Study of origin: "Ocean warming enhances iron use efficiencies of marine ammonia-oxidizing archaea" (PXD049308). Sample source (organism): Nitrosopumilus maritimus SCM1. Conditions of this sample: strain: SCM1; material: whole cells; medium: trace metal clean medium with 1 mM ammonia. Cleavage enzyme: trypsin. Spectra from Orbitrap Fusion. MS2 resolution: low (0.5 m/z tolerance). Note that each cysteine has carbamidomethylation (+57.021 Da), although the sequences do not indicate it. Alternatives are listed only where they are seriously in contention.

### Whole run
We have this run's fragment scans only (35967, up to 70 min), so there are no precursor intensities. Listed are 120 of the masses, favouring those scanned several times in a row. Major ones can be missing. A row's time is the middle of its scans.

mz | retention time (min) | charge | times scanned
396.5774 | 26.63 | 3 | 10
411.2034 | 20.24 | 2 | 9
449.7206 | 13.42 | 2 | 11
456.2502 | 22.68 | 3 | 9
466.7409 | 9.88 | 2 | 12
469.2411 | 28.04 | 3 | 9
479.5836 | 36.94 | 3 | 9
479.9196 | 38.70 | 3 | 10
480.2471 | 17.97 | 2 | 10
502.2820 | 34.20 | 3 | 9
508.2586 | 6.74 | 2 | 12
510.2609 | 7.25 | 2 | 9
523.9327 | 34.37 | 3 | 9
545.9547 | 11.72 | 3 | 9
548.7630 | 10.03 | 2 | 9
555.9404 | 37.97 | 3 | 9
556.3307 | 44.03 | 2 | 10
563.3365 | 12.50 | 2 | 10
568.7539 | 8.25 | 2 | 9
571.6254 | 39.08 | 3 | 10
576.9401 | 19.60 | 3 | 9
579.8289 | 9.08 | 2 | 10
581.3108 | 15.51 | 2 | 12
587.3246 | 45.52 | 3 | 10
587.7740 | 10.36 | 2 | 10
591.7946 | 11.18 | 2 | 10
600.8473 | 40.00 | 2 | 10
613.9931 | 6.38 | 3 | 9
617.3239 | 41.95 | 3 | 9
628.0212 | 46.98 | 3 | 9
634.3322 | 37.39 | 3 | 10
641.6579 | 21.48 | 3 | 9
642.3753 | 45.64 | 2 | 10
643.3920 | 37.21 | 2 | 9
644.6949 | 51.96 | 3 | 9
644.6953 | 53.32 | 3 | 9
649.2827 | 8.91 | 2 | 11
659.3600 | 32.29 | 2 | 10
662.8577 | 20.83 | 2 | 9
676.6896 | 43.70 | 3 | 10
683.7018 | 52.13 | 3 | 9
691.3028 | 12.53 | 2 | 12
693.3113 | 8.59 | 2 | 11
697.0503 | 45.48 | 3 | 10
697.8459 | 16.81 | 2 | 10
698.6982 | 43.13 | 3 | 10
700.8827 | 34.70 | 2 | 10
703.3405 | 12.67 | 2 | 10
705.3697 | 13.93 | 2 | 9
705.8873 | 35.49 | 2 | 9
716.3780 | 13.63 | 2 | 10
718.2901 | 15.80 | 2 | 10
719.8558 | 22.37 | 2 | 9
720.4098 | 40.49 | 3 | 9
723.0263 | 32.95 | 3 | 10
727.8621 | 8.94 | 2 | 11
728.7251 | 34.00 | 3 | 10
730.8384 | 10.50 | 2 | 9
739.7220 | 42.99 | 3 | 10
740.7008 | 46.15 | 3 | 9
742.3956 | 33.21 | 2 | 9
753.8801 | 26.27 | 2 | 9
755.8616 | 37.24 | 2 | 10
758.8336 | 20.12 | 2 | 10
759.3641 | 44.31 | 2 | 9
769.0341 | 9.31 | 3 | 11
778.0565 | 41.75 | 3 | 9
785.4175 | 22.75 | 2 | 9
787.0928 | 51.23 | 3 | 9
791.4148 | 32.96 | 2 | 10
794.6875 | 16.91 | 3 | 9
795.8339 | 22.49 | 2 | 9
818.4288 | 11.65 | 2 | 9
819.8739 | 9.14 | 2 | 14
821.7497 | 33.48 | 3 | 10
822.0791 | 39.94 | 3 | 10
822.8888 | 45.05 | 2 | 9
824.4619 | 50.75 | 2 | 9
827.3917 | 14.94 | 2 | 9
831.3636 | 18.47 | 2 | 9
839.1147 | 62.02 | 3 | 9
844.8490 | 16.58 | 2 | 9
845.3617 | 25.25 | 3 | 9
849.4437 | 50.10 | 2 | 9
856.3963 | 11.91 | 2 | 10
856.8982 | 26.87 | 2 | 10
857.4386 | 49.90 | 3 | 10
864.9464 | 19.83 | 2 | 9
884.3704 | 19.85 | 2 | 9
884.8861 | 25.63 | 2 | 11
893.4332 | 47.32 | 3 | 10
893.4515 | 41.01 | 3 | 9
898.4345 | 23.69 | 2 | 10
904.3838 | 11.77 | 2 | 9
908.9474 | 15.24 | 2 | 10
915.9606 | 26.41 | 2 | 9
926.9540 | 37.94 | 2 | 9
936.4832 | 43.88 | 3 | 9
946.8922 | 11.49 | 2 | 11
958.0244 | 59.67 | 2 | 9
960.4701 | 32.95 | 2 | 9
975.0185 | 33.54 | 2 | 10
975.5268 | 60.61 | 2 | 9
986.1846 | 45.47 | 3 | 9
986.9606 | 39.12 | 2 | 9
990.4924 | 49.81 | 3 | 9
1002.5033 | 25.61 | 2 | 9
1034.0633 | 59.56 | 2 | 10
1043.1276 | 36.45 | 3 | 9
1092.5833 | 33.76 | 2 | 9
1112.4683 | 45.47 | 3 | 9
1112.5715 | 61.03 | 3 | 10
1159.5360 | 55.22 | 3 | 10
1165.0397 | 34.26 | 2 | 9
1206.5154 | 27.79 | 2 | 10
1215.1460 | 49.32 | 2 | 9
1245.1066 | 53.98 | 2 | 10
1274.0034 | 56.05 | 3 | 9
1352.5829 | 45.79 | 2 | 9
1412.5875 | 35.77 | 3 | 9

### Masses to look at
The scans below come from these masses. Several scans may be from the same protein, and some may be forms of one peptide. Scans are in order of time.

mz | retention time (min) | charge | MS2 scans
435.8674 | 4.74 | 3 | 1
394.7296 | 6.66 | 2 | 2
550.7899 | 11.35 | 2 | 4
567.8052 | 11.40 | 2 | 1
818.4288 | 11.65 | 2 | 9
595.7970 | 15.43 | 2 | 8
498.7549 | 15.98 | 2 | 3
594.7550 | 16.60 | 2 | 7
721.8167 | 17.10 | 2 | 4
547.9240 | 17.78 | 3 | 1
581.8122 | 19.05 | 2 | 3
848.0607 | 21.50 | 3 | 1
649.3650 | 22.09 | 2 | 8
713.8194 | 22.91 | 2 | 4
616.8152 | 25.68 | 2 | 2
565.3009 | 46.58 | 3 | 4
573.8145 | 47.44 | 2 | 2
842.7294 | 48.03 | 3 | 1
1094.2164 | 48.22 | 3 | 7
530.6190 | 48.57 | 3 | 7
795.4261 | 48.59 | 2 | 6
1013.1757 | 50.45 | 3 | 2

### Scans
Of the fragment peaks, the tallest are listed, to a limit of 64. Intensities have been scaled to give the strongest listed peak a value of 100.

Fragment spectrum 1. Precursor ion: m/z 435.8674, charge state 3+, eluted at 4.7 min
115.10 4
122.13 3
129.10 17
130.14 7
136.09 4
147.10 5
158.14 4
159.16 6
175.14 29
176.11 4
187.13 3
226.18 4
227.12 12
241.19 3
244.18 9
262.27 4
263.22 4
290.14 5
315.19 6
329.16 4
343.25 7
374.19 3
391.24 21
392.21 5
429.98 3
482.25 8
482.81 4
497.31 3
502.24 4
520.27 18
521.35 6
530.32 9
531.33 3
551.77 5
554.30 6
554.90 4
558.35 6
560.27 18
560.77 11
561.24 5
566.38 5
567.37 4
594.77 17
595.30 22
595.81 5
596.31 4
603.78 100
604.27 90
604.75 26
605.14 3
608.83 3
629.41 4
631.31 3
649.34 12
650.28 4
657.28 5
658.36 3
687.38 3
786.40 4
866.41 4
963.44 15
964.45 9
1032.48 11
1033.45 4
Peak labels: {"y1-NH3": 158.14, "a2": 159.16, "y1": 175.14, "b2": 187.13, "y2": 290.14, "a3": 315.19, "b6++": 329.16, "b3": 343.25, "y3": 391.24, "y3 isotope": 392.21, "y8++": 482.25, "b5": 497.31, "y4-H2O": 502.24, "y4": 520.27, "y4 isotope": 521.35, "y9++": 560.27, "b10++": 566.38, "y10-H2O++": 594.77, "y10++": 603.78, "y5-H2O": 631.31, "y5": 649.34, "y5 isotope": 650.28, "b6": 657.28, "b7": 786.40, "y7": 866.41, "y8": 963.44, "y8 isotope": 964.45}
Best candidate: VSRPGCEETDR (99%)

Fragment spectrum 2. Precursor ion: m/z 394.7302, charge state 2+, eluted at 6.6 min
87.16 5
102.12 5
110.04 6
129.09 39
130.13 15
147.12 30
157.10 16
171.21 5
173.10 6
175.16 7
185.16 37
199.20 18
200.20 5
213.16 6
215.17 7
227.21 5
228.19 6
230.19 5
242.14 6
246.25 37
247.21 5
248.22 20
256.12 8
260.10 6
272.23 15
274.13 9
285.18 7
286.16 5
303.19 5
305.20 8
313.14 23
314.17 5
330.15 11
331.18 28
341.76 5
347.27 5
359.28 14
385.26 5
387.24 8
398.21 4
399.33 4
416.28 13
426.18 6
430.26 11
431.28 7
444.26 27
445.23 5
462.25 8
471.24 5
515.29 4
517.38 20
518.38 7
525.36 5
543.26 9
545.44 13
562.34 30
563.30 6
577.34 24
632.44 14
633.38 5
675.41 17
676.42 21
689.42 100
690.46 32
Peak labels: {"a2": 129.09, "y1": 147.12, "b2": 157.10, "y2-H2O": 228.19, "y2": 246.25, "b3": 272.23, "a4": 331.18, "y3": 359.28, "b5 or y4": 430.26, "a6": 515.29, "y5": 517.38, "y5 isotope": 518.38, "b6-H2O": 525.36, "b6": 543.26, "y6": 632.44, "y6 isotope": 633.38, "y7": 689.42, "y7 isotope": 690.46}
Best candidate: VGDSAIVK (99%)

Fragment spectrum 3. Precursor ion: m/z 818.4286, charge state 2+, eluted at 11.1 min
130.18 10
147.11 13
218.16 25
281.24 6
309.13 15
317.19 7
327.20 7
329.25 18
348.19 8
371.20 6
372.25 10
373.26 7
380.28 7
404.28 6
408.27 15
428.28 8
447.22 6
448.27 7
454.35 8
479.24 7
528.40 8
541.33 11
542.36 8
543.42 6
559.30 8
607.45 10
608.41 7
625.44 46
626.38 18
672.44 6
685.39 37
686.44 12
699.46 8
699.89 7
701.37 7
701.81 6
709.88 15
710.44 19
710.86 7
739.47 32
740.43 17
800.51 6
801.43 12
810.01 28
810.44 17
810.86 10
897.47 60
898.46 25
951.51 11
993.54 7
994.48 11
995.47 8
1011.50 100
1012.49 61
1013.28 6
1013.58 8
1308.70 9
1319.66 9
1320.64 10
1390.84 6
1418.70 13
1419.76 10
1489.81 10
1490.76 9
Peak labels: {"y1-NH3": 130.18, "y1": 147.11, "y2": 218.16, "y3": 317.19, "b3": 329.25, "b4": 428.28, "y5": 528.40, "b5": 541.33, "y6-H2O": 607.45, "y6": 625.44, "y6 isotope": 626.38, "b7": 685.39, "b7 isotope": 686.44, "b14++": 709.88, "y7": 739.47, "b9": 897.47, "b9 isotope": 898.46, "y9": 951.51, "b10-H2O": 993.54, "b10-NH3": 994.48, "b10-NH3 isotope": 995.47, "b10": 1011.50, "b10 isotope": 1012.49, "b13": 1319.66, "b14": 1418.70, "b14 isotope": 1419.76, "b15": 1489.81, "b15 isotope": 1490.76}
Best candidate: RGDVLGSPDNPPNVAK (99%)

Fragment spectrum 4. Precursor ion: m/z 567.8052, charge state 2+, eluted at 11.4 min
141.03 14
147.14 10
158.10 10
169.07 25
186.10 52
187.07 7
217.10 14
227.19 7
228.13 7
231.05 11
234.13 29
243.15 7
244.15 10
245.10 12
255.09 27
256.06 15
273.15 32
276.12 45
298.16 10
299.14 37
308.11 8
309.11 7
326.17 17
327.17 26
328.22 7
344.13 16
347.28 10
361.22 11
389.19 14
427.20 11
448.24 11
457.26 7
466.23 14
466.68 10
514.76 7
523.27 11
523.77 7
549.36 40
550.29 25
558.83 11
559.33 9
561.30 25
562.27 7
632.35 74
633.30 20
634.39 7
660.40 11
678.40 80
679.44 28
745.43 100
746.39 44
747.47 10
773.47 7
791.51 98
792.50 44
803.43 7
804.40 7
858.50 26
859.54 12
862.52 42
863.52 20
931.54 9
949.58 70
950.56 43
Peak labels: {"y1": 147.14, "a2": 158.10, "b2-NH3": 169.07, "b2": 186.10, "y2-NH3": 217.10, "y2": 234.13, "a3": 245.10, "b3-H2O": 255.09, "b3": 273.15, "b4-H2O": 326.17, "b4-NH3": 327.17, "b4": 344.13, "y3": 347.28, "y4": 448.24, "b5": 457.26, "y5": 549.36, "precursor-H2O++": 558.83, "y6-H2O": 660.40, "y6": 678.40, "y6 isotope": 679.44, "y7-H2O": 773.47, "y7": 791.51, "y7 isotope": 792.50, "y8": 862.52, "y8 isotope": 863.52, "y9-H2O": 931.54, "y9": 949.58, "y9 isotope": 950.56}
Best candidate: ANSALETTISK (99%)

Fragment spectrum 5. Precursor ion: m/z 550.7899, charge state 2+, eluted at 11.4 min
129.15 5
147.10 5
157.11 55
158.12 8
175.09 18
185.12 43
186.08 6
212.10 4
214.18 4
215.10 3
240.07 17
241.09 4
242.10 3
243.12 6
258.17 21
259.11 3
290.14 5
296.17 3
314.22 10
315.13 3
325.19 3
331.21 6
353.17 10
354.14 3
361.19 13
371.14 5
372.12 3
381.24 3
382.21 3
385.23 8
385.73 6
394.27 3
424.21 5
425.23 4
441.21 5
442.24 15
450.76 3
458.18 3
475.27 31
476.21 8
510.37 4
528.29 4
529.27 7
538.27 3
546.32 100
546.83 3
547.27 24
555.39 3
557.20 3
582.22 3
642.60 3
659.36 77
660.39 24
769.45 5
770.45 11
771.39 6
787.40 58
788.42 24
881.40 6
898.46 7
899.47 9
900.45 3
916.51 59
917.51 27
Peak labels: {"a2": 157.11, "y1": 175.09, "b2": 185.12, "y2": 290.14, "b3-H2O": 296.17, "b3": 314.22, "y3": 361.19, "y7++": 394.27, "b4-H2O": 424.21, "b4": 442.24, "y4-NH3": 458.18, "y4": 475.27, "y4 isotope": 476.21, "y5-H2O": 528.29, "y5-NH3": 529.27, "b5-NH3": 538.27, "y5": 546.32, "b5": 555.39, "y6": 659.36, "y6 isotope": 660.39, "y7-H2O": 769.45, "y7-NH3": 770.45, "y7-NH3 isotope": 771.39, "y7": 787.40, "y7 isotope": 788.42, "y8-NH3": 899.47, "y8-NH3 isotope": 900.45, "y8": 916.51, "y8 isotope": 917.51}
Best candidate: ALEQIANADR (99%)

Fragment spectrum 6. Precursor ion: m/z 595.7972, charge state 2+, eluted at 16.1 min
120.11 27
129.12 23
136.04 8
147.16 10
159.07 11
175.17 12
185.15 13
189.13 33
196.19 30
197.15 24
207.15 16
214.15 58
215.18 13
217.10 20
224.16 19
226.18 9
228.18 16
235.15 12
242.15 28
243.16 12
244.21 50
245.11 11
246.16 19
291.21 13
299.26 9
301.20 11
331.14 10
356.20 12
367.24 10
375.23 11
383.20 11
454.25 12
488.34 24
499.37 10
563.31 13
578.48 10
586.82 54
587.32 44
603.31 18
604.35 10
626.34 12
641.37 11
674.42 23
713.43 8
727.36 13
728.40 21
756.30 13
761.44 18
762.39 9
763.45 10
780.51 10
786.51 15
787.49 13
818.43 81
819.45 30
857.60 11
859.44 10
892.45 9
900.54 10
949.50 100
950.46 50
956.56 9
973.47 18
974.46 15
Peak labels: {"y1": 175.17, "a2": 214.15, "b2-H2O": 224.16, "y2-H2O": 228.18, "b2": 242.15, "y2": 246.16, "b3-NH3": 356.20, "y3": 375.23, "y4": 488.34, "precursor-H2O++": 586.82, "y5": 603.31, "y6": 674.42, "y7": 761.44, "y7 isotope": 762.39, "y8": 818.43, "y8 isotope": 819.45, "y9": 949.50, "y9 isotope": 950.46}
Best candidate: QIMGSADIEAR (99%)

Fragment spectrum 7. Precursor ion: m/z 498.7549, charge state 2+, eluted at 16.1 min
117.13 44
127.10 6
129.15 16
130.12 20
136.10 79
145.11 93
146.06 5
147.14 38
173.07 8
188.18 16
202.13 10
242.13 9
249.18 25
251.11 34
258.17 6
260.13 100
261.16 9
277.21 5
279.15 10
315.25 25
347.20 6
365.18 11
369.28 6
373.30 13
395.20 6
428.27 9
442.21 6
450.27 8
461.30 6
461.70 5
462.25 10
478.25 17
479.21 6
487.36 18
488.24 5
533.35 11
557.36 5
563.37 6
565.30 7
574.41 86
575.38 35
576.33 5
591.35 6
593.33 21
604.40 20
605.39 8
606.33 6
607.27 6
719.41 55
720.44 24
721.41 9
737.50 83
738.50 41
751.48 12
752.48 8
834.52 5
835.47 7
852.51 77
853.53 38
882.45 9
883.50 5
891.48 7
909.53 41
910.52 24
Peak labels: {"a2": 117.13, "b2-H2O": 127.10, "y1-H2O": 129.15, "y1-NH3": 130.12, "immonium Y": 136.10, "b2": 145.11, "y1": 147.14, "b3-H2O": 242.13, "b3": 260.13, "y6++": 369.28, "y3": 373.30, "a4": 395.20, "y4": 487.36, "y4 isotope": 488.24, "y5-NH3": 557.36, "y5": 574.41, "y5 isotope": 575.38, "y6": 737.50, "y6 isotope": 738.50, "y7-H2O": 834.52, "y7-NH3": 835.47, "y7": 852.51, "y7 isotope": 853.53, "y8-H2O": 891.48, "y8": 909.53, "y8 isotope": 910.52}
Best candidate: SGDYSNLIK (99%)

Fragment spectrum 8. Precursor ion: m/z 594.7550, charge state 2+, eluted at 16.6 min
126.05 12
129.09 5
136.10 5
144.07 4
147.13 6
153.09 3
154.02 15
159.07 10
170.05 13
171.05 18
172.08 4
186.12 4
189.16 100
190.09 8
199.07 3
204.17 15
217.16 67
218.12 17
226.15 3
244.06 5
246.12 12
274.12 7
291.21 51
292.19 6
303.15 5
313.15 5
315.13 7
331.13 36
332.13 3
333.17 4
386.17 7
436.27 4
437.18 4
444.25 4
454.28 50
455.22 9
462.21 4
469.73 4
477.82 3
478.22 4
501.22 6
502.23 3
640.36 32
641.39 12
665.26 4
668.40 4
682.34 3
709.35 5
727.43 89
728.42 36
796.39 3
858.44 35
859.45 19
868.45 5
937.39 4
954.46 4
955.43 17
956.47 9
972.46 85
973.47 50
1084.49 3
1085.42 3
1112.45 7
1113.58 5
Peak labels: {"y1-H2O": 129.09, "immonium Y": 136.10, "y1": 147.13, "immonium W": 159.07, "y2-H2O": 186.12, "a2": 189.16, "b2-H2O": 199.07, "y2": 204.17, "b2": 217.16, "y3-NH3": 274.12, "y3": 291.21, "a3": 303.15, "b3-H2O": 313.15, "b3": 331.13, "y4-H2O": 436.27, "y4-NH3": 437.18, "b4-H2O": 444.25, "y4": 454.28, "y4 isotope": 455.22, "b4": 462.21, "y5": 640.36, "y5 isotope": 641.39, "y6-H2O": 709.35, "y6": 727.43, "y6 isotope": 728.42, "y7": 858.44, "y7 isotope": 859.45, "y8-H2O": 954.46, "y8-NH3": 955.43, "y8-NH3 isotope": 956.47, "y8": 972.46, "y8 isotope": 973.47, "y9-NH3": 1084.49}
Best candidate: SENMSWYSGK (99%)

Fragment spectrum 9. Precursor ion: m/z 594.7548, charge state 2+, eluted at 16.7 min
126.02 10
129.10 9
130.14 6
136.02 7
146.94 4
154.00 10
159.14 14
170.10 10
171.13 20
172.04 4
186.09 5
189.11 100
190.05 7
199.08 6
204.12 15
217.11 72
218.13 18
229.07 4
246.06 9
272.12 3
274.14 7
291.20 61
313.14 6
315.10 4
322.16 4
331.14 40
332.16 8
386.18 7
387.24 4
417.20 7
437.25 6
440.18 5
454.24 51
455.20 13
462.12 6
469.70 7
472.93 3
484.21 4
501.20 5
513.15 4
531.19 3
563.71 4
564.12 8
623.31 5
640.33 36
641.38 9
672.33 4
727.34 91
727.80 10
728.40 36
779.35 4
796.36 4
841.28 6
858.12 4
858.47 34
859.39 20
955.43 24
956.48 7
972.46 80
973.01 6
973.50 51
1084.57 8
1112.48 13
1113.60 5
The same precursor as scan 8 and at about the same time. The peaks in common include scan 8's b4, y2, y3, y4, y5, y6, y7 and y8.
Peak labels: {"y1-H2O": 129.10, "immonium Y": 136.02, "immonium W": 159.14, "y2-H2O": 186.09, "a2": 189.11, "b2-H2O": 199.08, "y2": 204.12, "b2": 217.11, "y3-NH3": 274.14, "y3": 291.20, "b3-H2O": 313.14, "b3": 331.14, "y4-NH3": 437.25, "y4": 454.24, "y4 isotope": 455.20, "b4": 462.12, "b5-H2O": 531.19, "y5-NH3": 623.31, "y5": 640.33, "y5 isotope": 641.38, "y6": 727.34, "y7-NH3": 841.28, "y7": 858.47, "y7 isotope": 859.39, "y8-NH3": 955.43, "y8-NH3 isotope": 956.48, "y8": 972.46}
Best candidate: SENMSWYSGK (99%)

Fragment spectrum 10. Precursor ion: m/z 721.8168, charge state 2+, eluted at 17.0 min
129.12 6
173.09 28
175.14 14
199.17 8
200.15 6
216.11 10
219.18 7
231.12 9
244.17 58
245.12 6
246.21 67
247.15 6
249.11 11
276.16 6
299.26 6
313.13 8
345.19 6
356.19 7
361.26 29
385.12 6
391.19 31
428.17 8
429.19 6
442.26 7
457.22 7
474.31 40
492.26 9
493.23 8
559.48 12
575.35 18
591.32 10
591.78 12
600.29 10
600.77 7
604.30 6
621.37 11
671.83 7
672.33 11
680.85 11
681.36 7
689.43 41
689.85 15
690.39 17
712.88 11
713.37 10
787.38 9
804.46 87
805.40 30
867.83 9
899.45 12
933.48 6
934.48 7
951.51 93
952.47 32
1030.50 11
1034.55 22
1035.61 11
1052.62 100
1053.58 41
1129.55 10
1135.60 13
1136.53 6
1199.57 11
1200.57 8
Peak labels: {"b2": 173.09, "y1": 175.14, "a3": 216.11, "b3": 244.17, "y2": 246.21, "y6++": 345.19, "y3": 361.26, "b4": 391.19, "y4-NH3": 457.22, "y4": 474.31, "b5": 492.26, "y5": 575.35, "y10-H2O++": 591.32, "y10++": 600.29, "b6-H2O": 621.37, "y6-NH3": 672.33, "y6": 689.43, "precursor-H2O++": 712.88, "y7-NH3": 787.38, "y7": 804.46, "y7 isotope": 805.40, "y8-H2O": 933.48, "y8-NH3": 934.48, "y8": 951.51, "y8 isotope": 952.47, "y9-H2O": 1034.55, "y9-H2O isotope": 1035.61, "y9": 1052.62, "y9 isotope": 1053.58, "y10": 1199.57, "y10 isotope": 1200.57}
Best candidate: DGAM[Oxidation]TFDNTIDAR (99%)

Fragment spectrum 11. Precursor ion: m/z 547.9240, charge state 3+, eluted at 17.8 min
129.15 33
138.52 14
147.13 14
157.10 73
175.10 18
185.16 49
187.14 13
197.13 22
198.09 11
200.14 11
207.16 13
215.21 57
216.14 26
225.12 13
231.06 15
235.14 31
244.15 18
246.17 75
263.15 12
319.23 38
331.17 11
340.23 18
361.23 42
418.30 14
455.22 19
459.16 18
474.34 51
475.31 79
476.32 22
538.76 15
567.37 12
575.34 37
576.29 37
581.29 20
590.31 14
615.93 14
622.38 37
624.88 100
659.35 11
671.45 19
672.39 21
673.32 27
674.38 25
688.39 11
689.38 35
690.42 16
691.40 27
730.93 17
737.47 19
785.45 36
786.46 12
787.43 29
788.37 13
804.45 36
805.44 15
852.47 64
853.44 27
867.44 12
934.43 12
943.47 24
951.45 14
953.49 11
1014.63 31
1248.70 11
Against scan 10, this peptide measures about 199.13 Da heavier. Shared peaks include that scan's y1, y2, y3, y4, y5, y6, y7 and y8. Moved by the same mass: that scan's b4 to 590.31 (b6 here), b5 to 691.40 (b7 here).
Peak labels: {"y1-H2O": 157.10, "y1": 175.10, "y2": 246.17, "b3": 331.17, "y3": 361.23, "b5": 459.16, "y4": 474.34, "y5": 575.34, "b6": 590.31, "y6-H2O": 671.45, "y6-NH3": 672.39, "b7-H2O": 673.32, "y6": 689.38, "y6 isotope": 690.42, "b7": 691.40, "y7-NH3": 787.43, "y7-NH3 isotope": 788.37, "y7": 804.45, "y7 isotope": 805.44, "y8-NH3": 934.43, "y8": 951.45, "b9": 953.49}
Best candidate: SKDGAMTFDNTIDAR (99%)

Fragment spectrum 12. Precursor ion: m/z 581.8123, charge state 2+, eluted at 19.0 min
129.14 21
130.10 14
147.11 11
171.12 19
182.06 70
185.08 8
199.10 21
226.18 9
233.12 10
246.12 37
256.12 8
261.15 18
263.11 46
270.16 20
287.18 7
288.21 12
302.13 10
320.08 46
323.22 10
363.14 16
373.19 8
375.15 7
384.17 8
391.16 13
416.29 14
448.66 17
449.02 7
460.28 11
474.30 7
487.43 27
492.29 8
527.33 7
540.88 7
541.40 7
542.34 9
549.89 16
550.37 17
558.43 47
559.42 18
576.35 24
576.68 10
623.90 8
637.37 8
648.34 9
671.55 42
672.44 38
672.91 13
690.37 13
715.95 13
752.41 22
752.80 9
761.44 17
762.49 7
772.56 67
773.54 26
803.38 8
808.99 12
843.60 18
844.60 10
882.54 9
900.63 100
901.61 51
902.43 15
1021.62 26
Peak labels: {"y1-H2O": 129.14, "y1": 147.11, "y2": 246.12, "b2": 263.11, "b3-H2O": 302.13, "b3": 320.08, "a4": 363.14, "b4-H2O": 373.19, "b4": 391.16, "y4": 416.29, "b5-H2O": 474.30, "y5": 487.43, "b5": 492.29, "y6-NH3": 541.40, "y6": 558.43, "y6 isotope": 559.42, "a7": 648.34, "y7": 671.55, "y8": 772.56, "y8 isotope": 773.54, "y9": 843.60, "y9 isotope": 844.60, "y10": 900.63, "y10 isotope": 901.61}
Best candidate: DM[Oxidation]GATIAAGIVK (99%)

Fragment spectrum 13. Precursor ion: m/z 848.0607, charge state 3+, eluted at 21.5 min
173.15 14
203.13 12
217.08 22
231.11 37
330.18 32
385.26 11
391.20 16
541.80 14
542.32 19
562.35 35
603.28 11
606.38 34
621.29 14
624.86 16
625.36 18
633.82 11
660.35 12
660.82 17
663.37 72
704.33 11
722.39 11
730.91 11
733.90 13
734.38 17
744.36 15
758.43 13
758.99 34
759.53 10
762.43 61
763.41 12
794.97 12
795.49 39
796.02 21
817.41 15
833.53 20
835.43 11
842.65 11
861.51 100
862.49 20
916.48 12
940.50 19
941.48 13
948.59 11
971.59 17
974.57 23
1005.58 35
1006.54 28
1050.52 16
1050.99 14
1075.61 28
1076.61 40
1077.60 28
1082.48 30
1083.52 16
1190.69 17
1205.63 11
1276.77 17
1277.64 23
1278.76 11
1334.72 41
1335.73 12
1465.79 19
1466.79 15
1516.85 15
Peak labels: {"a2": 173.15, "b3": 330.18, "y3-NH3": 385.26, "b9++": 541.80, "y11++": 603.28, "y5": 606.38, "b11-H2O++": 624.86, "b11++": 633.82, "b12-H2O++": 660.35, "y14++": 730.91, "b13++": 733.90, "y15-H2O++": 795.49, "y7": 833.53, "y8": 948.59, "y9": 1005.58, "y9 isotope": 1006.54, "y10": 1076.61, "y10 isotope": 1077.60, "b9": 1082.48, "b9 isotope": 1083.52, "y11": 1205.63, "y12": 1276.77}
Best candidate: SIETHHTEM[Oxidation]PSAEAGDNIGFNLR (85%); alternatively other (15%)

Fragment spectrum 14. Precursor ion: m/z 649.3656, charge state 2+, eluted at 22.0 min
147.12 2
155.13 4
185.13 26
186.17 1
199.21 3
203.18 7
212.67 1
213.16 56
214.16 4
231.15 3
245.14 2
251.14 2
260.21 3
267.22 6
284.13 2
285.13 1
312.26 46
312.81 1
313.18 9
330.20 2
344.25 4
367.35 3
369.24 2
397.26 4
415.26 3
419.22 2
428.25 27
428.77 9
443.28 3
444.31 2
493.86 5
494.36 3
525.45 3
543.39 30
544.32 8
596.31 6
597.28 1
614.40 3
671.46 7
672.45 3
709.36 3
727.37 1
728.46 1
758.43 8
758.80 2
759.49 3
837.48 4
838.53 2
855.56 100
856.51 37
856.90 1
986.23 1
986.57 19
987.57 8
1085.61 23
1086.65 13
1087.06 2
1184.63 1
Peak labels: {"y1": 147.12, "a2": 185.13, "b2": 213.16, "y2": 260.21, "b3": 312.26, "a4": 415.26, "y9++ or y4-H2O": 428.25, "b4": 443.28, "y10++": 493.86, "y5-H2O": 525.45, "y5": 543.39, "y5 isotope": 544.32, "y6-H2O": 596.31, "y6": 614.40, "y7": 671.46, "y7 isotope": 672.45, "y8": 758.43, "y9-H2O": 837.48, "y9": 855.56, "y9 isotope": 856.51, "y10": 986.57, "y10 isotope": 987.57, "y11": 1085.61, "y11 isotope": 1086.65}
Best candidate: IVVMPSGAPGEIK (99%)

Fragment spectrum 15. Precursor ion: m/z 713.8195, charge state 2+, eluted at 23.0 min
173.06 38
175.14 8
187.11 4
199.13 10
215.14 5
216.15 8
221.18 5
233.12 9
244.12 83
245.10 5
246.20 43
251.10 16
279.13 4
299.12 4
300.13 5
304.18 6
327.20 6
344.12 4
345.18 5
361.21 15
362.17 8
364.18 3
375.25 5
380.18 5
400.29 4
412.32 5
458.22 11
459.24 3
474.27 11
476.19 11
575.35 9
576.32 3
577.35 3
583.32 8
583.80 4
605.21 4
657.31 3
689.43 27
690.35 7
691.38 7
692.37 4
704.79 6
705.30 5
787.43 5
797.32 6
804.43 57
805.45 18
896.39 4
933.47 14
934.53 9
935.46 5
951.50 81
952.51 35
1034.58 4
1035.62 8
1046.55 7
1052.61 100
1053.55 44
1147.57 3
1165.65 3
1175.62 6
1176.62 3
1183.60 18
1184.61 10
Against scan 10, the neutral mass is about 15.99 Da lighter. Recurring here: scan 10's y3, y4, y5, y6, y6++, y7, y8 and y9. Moved by the same mass: scan 10's b4 to 375.25, b5 to 476.19, y10 to 1183.60.
Peak labels: {"b2": 173.06, "y1": 175.14, "a3": 216.15, "b3": 244.12, "y2": 246.20, "y3-NH3": 344.12, "y6++": 345.18, "y3": 361.21, "b4": 375.25, "b5-H2O": 458.22, "y4": 474.27, "b5": 476.19, "y5": 575.35, "y5 isotope": 576.32, "y10-H2O++": 583.32, "b6-H2O": 605.21, "y6": 689.43, "y6 isotope": 690.35, "y7-NH3": 787.43, "y7": 804.43, "y7 isotope": 805.45, "y8-H2O": 933.47, "y8-H2O isotope": 934.53, "y8": 951.50, "y8 isotope": 952.51, "y9-H2O": 1034.58, "y9": 1052.61, "y9 isotope": 1053.55, "y10-H2O": 1165.65, "y10": 1183.60, "y10 isotope": 1184.61}
Best candidate: DGAMTFDNTIDAR (99%)

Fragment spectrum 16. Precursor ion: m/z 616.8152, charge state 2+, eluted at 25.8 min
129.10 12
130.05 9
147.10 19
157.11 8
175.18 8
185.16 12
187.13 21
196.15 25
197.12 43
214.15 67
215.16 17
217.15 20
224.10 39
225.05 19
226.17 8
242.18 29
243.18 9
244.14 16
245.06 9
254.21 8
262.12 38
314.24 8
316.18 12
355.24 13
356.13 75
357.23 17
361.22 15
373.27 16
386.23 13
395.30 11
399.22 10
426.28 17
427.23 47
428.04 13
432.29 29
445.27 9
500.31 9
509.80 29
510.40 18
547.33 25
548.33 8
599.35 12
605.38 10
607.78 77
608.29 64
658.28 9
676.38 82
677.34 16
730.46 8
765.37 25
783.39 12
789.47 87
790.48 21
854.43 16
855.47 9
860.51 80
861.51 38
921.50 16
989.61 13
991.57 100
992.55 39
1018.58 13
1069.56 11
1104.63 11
Peak labels: {"y1-H2O": 129.10, "y1": 147.10, "a2": 214.15, "b2-H2O": 224.10, "b2": 242.18, "y2-H2O": 244.14, "y2": 262.12, "b3-H2O": 355.24, "b3-NH3": 356.13, "b3-NH3 isotope": 357.23, "y3": 361.22, "b3": 373.27, "y7++": 395.30, "b4-H2O": 426.28, "b4-NH3": 427.23, "b4-NH3 isotope": 428.04, "y4": 432.29, "y5": 547.33, "y5 isotope": 548.33, "precursor-H2O++": 607.78, "y6": 676.38, "y6 isotope": 677.34, "b7-H2O": 783.39, "y7": 789.47, "y7 isotope": 790.48, "b8-H2O": 854.43, "y8": 860.51, "y8 isotope": 861.51, "y9": 991.57, "y9 isotope": 992.55, "b10-NH3": 1069.56, "y10": 1104.63}
Best candidate: QLMALEDAVDK (99%)

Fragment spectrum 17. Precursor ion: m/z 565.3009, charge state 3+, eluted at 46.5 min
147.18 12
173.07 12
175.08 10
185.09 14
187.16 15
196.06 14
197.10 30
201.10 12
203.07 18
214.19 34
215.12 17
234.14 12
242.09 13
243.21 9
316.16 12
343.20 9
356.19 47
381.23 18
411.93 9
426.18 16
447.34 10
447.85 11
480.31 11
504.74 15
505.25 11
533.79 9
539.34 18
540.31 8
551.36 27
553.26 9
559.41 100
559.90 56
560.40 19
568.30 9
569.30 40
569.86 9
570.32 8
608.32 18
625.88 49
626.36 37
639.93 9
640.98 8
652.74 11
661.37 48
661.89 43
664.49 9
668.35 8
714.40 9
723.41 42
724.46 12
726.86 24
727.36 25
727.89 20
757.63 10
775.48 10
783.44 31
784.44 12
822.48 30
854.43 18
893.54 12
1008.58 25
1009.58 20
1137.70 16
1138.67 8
Relative to scan 16, the neutral mass is about 461.27 Da heavier. The peaks in common include that scan's b2 and y1. Moved by the same mass: that scan's y2 to 723.41 (y6 here), y3 to 822.48 (y7 here), y4 to 893.54 (y8 here), y5 to 1008.58 (y9 here), y6 to 1137.70 (y10 here).
Peak labels: {"y1": 147.18, "a2": 214.19, "y2": 234.14, "b2": 242.09, "b3-NH3": 356.19, "y3": 381.23, "y7++": 411.93, "b4-H2O": 426.18, "y8++": 447.34, "y4": 480.31, "y9++": 504.74, "b5-H2O": 539.34, "precursor-H2O+++": 559.41, "y10++": 569.30, "y11++": 625.88, "y12++": 661.37, "b6-H2O": 668.35, "y6": 723.41, "y6 isotope": 724.46, "y13++": 727.36, "y14++": 783.44, "y7": 822.48, "b8-H2O": 854.43, "y8": 893.54, "y9": 1008.58, "y9 isotope": 1009.58, "y10": 1137.70, "y10 isotope": 1138.67}
Best candidate: QLMALEDAVDKVFSK (99%)

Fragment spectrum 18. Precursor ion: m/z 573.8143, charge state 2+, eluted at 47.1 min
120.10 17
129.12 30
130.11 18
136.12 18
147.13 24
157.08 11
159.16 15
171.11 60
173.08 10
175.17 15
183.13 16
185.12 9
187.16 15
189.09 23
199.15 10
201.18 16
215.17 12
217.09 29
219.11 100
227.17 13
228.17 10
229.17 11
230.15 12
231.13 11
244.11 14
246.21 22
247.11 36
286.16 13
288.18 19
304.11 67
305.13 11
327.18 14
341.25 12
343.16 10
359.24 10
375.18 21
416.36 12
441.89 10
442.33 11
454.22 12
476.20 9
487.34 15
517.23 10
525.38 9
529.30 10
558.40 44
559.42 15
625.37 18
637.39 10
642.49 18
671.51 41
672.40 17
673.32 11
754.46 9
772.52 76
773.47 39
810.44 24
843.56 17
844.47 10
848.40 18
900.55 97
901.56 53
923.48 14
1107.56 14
Against scan 12, the neutral mass is about 16.00 Da lighter. Shared peaks include that scan's y2, y4, y5, y6, y7, y8, y9 and y10. Moved by the same mass: scan 12's b2 to 247.11, b3 to 304.11, b4 to 375.18, b5 to 476.20.
Peak labels: {"y1-H2O": 129.12, "y1": 147.13, "a2": 219.11, "y2-NH3 or b2-H2O": 229.17, "y2": 246.21, "b2": 247.11, "b3-H2O": 286.16, "b3": 304.11, "y3-H2O": 341.25, "y3": 359.24, "b4": 375.18, "y4": 416.36, "b5": 476.20, "y5": 487.34, "y6": 558.40, "y6 isotope": 559.42, "y7": 671.51, "y7 isotope": 672.40, "y8": 772.52, "y8 isotope": 773.47, "y9": 843.56, "y9 isotope": 844.47, "y10": 900.55}
Best candidate: DMGATIAAGIVK (99%)

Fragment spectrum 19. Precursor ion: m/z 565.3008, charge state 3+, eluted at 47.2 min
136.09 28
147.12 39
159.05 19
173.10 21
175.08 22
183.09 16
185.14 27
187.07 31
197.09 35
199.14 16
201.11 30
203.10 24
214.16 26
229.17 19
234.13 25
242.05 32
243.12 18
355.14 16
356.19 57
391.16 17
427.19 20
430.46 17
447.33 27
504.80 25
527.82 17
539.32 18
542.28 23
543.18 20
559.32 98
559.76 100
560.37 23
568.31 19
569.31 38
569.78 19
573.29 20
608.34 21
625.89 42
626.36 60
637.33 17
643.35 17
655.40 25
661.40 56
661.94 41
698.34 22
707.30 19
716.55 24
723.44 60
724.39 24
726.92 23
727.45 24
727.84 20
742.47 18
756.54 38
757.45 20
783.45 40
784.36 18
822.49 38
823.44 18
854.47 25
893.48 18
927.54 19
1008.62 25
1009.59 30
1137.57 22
Same precursor as scan 17. Shared peaks include that scan's y9, y9++, y10, y10++, y11++, y12++, y13++ and y14++.
Peak labels: {"y1": 147.12, "b3++": 187.07, "a2": 214.16, "y2": 234.13, "b2": 242.05, "b3-H2O": 355.14, "b3-NH3": 356.19, "b4-NH3": 427.19, "y8++": 447.33, "y9++": 504.80, "b5-H2O": 539.32, "precursor-H2O+++": 559.32, "y10++": 569.31, "y5": 608.34, "y11++": 625.89, "y12++": 661.40, "y6": 723.44, "y6 isotope": 724.39, "y13++": 726.92, "y14++": 783.45, "y7": 822.49, "y7 isotope": 823.44, "y8": 893.48, "y9": 1008.62, "y10": 1137.57}
Best candidate: QLMALEDAVDKVFSK (99%)

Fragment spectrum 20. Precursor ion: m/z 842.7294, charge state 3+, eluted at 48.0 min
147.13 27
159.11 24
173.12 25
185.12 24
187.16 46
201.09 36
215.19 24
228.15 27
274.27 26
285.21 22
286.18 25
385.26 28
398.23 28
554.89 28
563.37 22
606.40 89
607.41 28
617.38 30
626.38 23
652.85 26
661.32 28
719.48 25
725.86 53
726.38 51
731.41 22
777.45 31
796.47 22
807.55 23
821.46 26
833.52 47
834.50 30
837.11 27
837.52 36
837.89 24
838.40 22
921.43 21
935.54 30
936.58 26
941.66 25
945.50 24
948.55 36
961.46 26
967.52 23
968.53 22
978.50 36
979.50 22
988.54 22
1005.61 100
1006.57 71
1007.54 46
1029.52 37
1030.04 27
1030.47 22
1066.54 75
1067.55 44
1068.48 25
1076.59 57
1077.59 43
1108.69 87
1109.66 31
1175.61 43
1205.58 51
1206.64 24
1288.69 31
Compared with scan 13, the neutral mass is about 15.99 Da lighter. Shared peaks include that scan's y5, y7, y8, y9, y10 and y11. Shifted by that mass, divided by the ion's charge: that scan's b9 to 1066.54, b13++ to 725.86.
Peak labels: {"a2": 173.12, "b2": 201.09, "y3-NH3": 385.26, "y5": 606.40, "y5 isotope": 607.41, "b12++": 661.32, "y6": 719.48, "b13++": 725.86, "y15++": 796.47, "y7": 833.52, "y7 isotope": 834.50, "precursor-H2O+++": 837.11, "b8": 935.54, "y8": 948.55, "y9-NH3": 988.54, "y9": 1005.61, "y9 isotope": 1006.57, "b9": 1066.54, "b9 isotope": 1067.55, "y10": 1076.59, "y10 isotope": 1077.59, "y11": 1205.58, "y11 isotope": 1206.64}
Best candidate: SIETHHTEMPSAEAGDNIGFNLR (99%)

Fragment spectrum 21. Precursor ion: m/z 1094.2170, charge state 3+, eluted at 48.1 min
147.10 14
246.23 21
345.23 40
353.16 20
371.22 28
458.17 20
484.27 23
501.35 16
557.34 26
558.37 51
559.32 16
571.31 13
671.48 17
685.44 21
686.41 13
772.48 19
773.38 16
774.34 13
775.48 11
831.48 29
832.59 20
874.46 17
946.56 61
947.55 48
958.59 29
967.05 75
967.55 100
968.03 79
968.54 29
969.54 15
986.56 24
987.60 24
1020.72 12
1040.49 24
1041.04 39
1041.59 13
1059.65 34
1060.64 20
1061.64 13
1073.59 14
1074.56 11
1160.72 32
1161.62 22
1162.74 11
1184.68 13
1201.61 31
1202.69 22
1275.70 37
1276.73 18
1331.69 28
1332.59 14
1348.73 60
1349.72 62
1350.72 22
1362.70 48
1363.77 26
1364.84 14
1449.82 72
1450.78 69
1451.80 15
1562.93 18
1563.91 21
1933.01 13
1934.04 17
Peak labels: {"y1": 147.10, "y2": 246.23, "y3": 345.23, "b4": 458.17, "y5": 501.35, "b5": 557.34, "y6": 558.37, "y6 isotope": 559.32, "y7": 671.48, "b6": 685.44, "b6 isotope": 686.41, "b7": 772.48, "y8": 831.48, "y9": 946.56, "a9 or y19-NH3++": 958.59, "y19++": 967.05, "b9": 986.56, "y20++": 1040.49, "y10": 1059.65, "y10 isotope": 1060.64, "b10": 1073.59, "b10 isotope": 1074.56, "y11": 1160.72, "y11 isotope": 1161.62, "b11-NH3": 1184.68, "b11": 1201.61, "b11 isotope": 1202.69, "y12": 1275.70, "y12 isotope": 1276.73, "b12-NH3": 1331.69, "b12-NH3 isotope": 1332.59, "b12": 1348.73, "b12 isotope": 1349.72, "y13": 1362.70, "y13 isotope": 1363.77, "y14": 1449.82, "y14 isotope": 1450.78, "y15": 1562.93, "y15 isotope": 1563.91, "y19": 1933.01, "y19 isotope": 1934.04}
Best candidate: DKDVVQSTLSQFPGSELSSDTIDCLGGVVVK (99%)

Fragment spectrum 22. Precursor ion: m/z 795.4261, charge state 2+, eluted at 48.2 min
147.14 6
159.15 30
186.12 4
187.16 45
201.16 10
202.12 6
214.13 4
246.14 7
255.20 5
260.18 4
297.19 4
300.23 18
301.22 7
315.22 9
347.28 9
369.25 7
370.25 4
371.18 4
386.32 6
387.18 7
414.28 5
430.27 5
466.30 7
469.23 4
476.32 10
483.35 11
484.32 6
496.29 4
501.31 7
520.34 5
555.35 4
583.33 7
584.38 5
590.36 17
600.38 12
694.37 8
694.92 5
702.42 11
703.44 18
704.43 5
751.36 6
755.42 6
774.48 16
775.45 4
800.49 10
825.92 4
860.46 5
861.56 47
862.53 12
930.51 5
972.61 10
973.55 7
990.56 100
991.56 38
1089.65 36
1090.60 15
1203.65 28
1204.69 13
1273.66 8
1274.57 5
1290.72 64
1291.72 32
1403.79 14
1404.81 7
Peak labels: {"y1": 147.14, "a2": 159.15, "b2": 187.16, "y2": 260.18, "b3": 300.23, "y3": 347.28, "b4-H2O": 369.25, "b4": 387.18, "y4": 476.32, "b5-H2O": 483.35, "b5": 501.31, "b6-NH3": 583.33, "y5": 590.36, "b6": 600.38, "y13++": 702.42, "y6": 703.44, "y6 isotope": 704.43, "y7": 774.48, "y7 isotope": 775.45, "y8": 861.56, "y8 isotope": 862.53, "a10 or y9-H2O": 972.61, "y9": 990.56, "y9 isotope": 991.56, "y10": 1089.65, "y10 isotope": 1090.60, "y11": 1203.65, "y11 isotope": 1204.69, "y12-NH3": 1273.66, "y12-NH3 isotope": 1274.57, "y12": 1290.72, "y12 isotope": 1291.72, "y13": 1403.79, "y13 isotope": 1404.81}
Best candidate: SVISNVESALNESLK (99%)

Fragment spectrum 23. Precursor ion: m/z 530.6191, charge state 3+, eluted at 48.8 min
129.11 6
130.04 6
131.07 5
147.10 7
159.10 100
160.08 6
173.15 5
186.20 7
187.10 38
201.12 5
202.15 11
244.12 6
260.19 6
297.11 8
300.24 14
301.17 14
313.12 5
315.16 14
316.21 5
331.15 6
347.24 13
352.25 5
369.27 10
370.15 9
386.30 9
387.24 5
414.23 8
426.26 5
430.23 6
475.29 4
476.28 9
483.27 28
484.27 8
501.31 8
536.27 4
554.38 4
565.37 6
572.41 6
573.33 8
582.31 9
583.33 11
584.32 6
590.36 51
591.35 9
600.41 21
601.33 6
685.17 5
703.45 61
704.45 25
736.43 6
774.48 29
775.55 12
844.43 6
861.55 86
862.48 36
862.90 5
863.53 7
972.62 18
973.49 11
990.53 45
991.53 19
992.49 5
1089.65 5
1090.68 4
Same neutral mass as scan 22, in a different charge state. Recurring here: that scan's y3, y4, y5, y6, y7, y8, y9 and y10.
Peak labels: {"y1-H2O": 129.11, "y1": 147.10, "a2": 159.10, "b2": 187.10, "y2": 260.19, "b3": 300.24, "y3": 347.24, "y6++": 352.25, "b4-H2O": 369.27, "y4": 476.28, "b5-H2O": 483.27, "b5": 501.31, "y5-NH3": 573.33, "b6-H2O": 582.31, "b6-NH3": 583.33, "y5": 590.36, "y5 isotope": 591.35, "b6": 600.41, "b6 isotope": 601.33, "y6": 703.45, "y6 isotope": 704.45, "y7": 774.48, "y7 isotope": 775.55, "y8": 861.55, "y8 isotope": 862.48, "a10 or y9-H2O": 972.62, "y9": 990.53, "y9 isotope": 991.53, "y10": 1089.65, "y10 isotope": 1090.68}
Best candidate: SVISNVESALNESLK (99%)

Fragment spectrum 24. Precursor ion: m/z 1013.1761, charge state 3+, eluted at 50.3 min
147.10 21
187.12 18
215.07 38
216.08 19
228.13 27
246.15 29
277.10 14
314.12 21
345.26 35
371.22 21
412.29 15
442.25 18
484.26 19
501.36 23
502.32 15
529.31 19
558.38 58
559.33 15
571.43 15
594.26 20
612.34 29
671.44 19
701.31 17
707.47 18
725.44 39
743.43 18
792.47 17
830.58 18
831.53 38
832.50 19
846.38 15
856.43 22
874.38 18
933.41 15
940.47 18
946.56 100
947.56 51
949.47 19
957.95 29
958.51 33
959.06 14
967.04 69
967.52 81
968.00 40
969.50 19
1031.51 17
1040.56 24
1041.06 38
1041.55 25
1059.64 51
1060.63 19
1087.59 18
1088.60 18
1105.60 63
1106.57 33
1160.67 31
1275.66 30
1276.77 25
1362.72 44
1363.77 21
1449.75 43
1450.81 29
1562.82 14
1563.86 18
Against scan 21, the neutral mass is about 243.12 Da lighter. Shared peaks include scan 21's y10, y11, y12, y13, y14, y15, y19++ and y20++. Moved by the same mass: scan 21's b4 to 215.07 (b2 here), b5 to 314.12 (b3 here), b6 to 442.25 (b4 here), b7 to 529.31 (b5 here), b9 to 743.43 (b7 here).
Peak labels: {"y1": 147.10, "a2": 187.12, "b2": 215.07, "y2-H2O": 228.13, "y2": 246.15, "b3": 314.12, "y3": 345.26, "b4": 442.25, "y5": 501.36, "b5": 529.31, "y6": 558.38, "y6 isotope": 559.33, "b6-H2O": 612.34, "y7": 671.44, "y14++": 725.44, "b7": 743.43, "b8": 830.58, "y8": 831.53, "y8 isotope": 832.50, "y16++": 846.38, "b9-H2O": 940.47, "y9": 946.56, "y9 isotope": 947.56, "b9": 958.51, "y19++": 967.04, "y20-H2O++": 1031.51, "y20++": 1040.56, "y10-H2O": 1041.55, "y10": 1059.64, "y10 isotope": 1060.63, "b10-H2O": 1087.59, "b10-NH3": 1088.60, "b10": 1105.60, "b10 isotope": 1106.57, "y11": 1160.67, "y12": 1275.66, "y12 isotope": 1276.77, "y13": 1362.72, "y13 isotope": 1363.77, "y14": 1449.75, "y14 isotope": 1450.81, "y15": 1562.82}
Best candidate: DVVQSTLSQFPGSELSSDTIDCLGGVVVK (99%)

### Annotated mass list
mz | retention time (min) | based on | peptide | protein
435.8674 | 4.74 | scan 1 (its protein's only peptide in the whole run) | VSRPGCEETDR | Blue (Type 1) copper domain protein (A9A3S7) (rests on one peptide)
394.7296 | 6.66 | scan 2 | VGDSAIVK | tuf
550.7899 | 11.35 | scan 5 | ALEQIANADR | atpE
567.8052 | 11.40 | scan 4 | ANSALETTISK | atpE
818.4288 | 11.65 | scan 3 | RGDVLGSPDNPPNVAK | tuf
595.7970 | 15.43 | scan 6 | QIMGSADIEAR | atpE
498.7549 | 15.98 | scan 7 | SGDYSNLIK | atpE
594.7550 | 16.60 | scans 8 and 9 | SENMSWYSGK | tuf
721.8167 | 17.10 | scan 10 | DGAM[Oxidation]TFDNTIDAR | atpE
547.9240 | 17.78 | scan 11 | SKDGAMTFDNTIDAR | atpE
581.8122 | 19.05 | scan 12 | DM[Oxidation]GATIAAGIVK | tuf
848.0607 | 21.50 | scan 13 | SIETHHTEM[Oxidation]PSAEAGDNIGFNLR | tuf
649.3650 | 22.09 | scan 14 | IVVMPSGAPGEIK | tuf
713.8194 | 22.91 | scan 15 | DGAMTFDNTIDAR | atpE
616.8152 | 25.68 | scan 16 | QLMALEDAVDK | atpE
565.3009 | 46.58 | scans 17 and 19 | QLMALEDAVDKVFSK | atpE
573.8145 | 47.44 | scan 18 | DMGATIAAGIVK | tuf
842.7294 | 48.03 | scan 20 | SIETHHTEMPSAEAGDNIGFNLR | tuf
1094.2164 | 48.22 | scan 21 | DKDVVQSTLSQFPGSELSSDTIDCLGGVVVK | atpE
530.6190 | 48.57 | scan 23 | SVISNVESALNESLK | atpE
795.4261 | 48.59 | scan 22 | SVISNVESALNESLK | atpE
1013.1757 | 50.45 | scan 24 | DVVQSTLSQFPGSELSSDTIDCLGGVVVK | atpE

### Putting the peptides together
- Scans 2, 3, 8, 9, 12, 13, 14, 18 and 20: 6 peptides of Elongation factor 1-alpha (tuf, A9A3J8). These scans cover residues 203-212, 264-299, 308-323, 381-388 and 413-424 of its 432 residues.
- Scans 4, 5, 6, 7, 10, 11, 15, 16, 17, 19, 21, 22, 23 and 24: 11 peptides of A-type ATP synthase subunit E (atpE, A9A2R1). These scans cover residues 2-12, 20-34, 64-74, 77-110 and 133-178 of its 198 residues.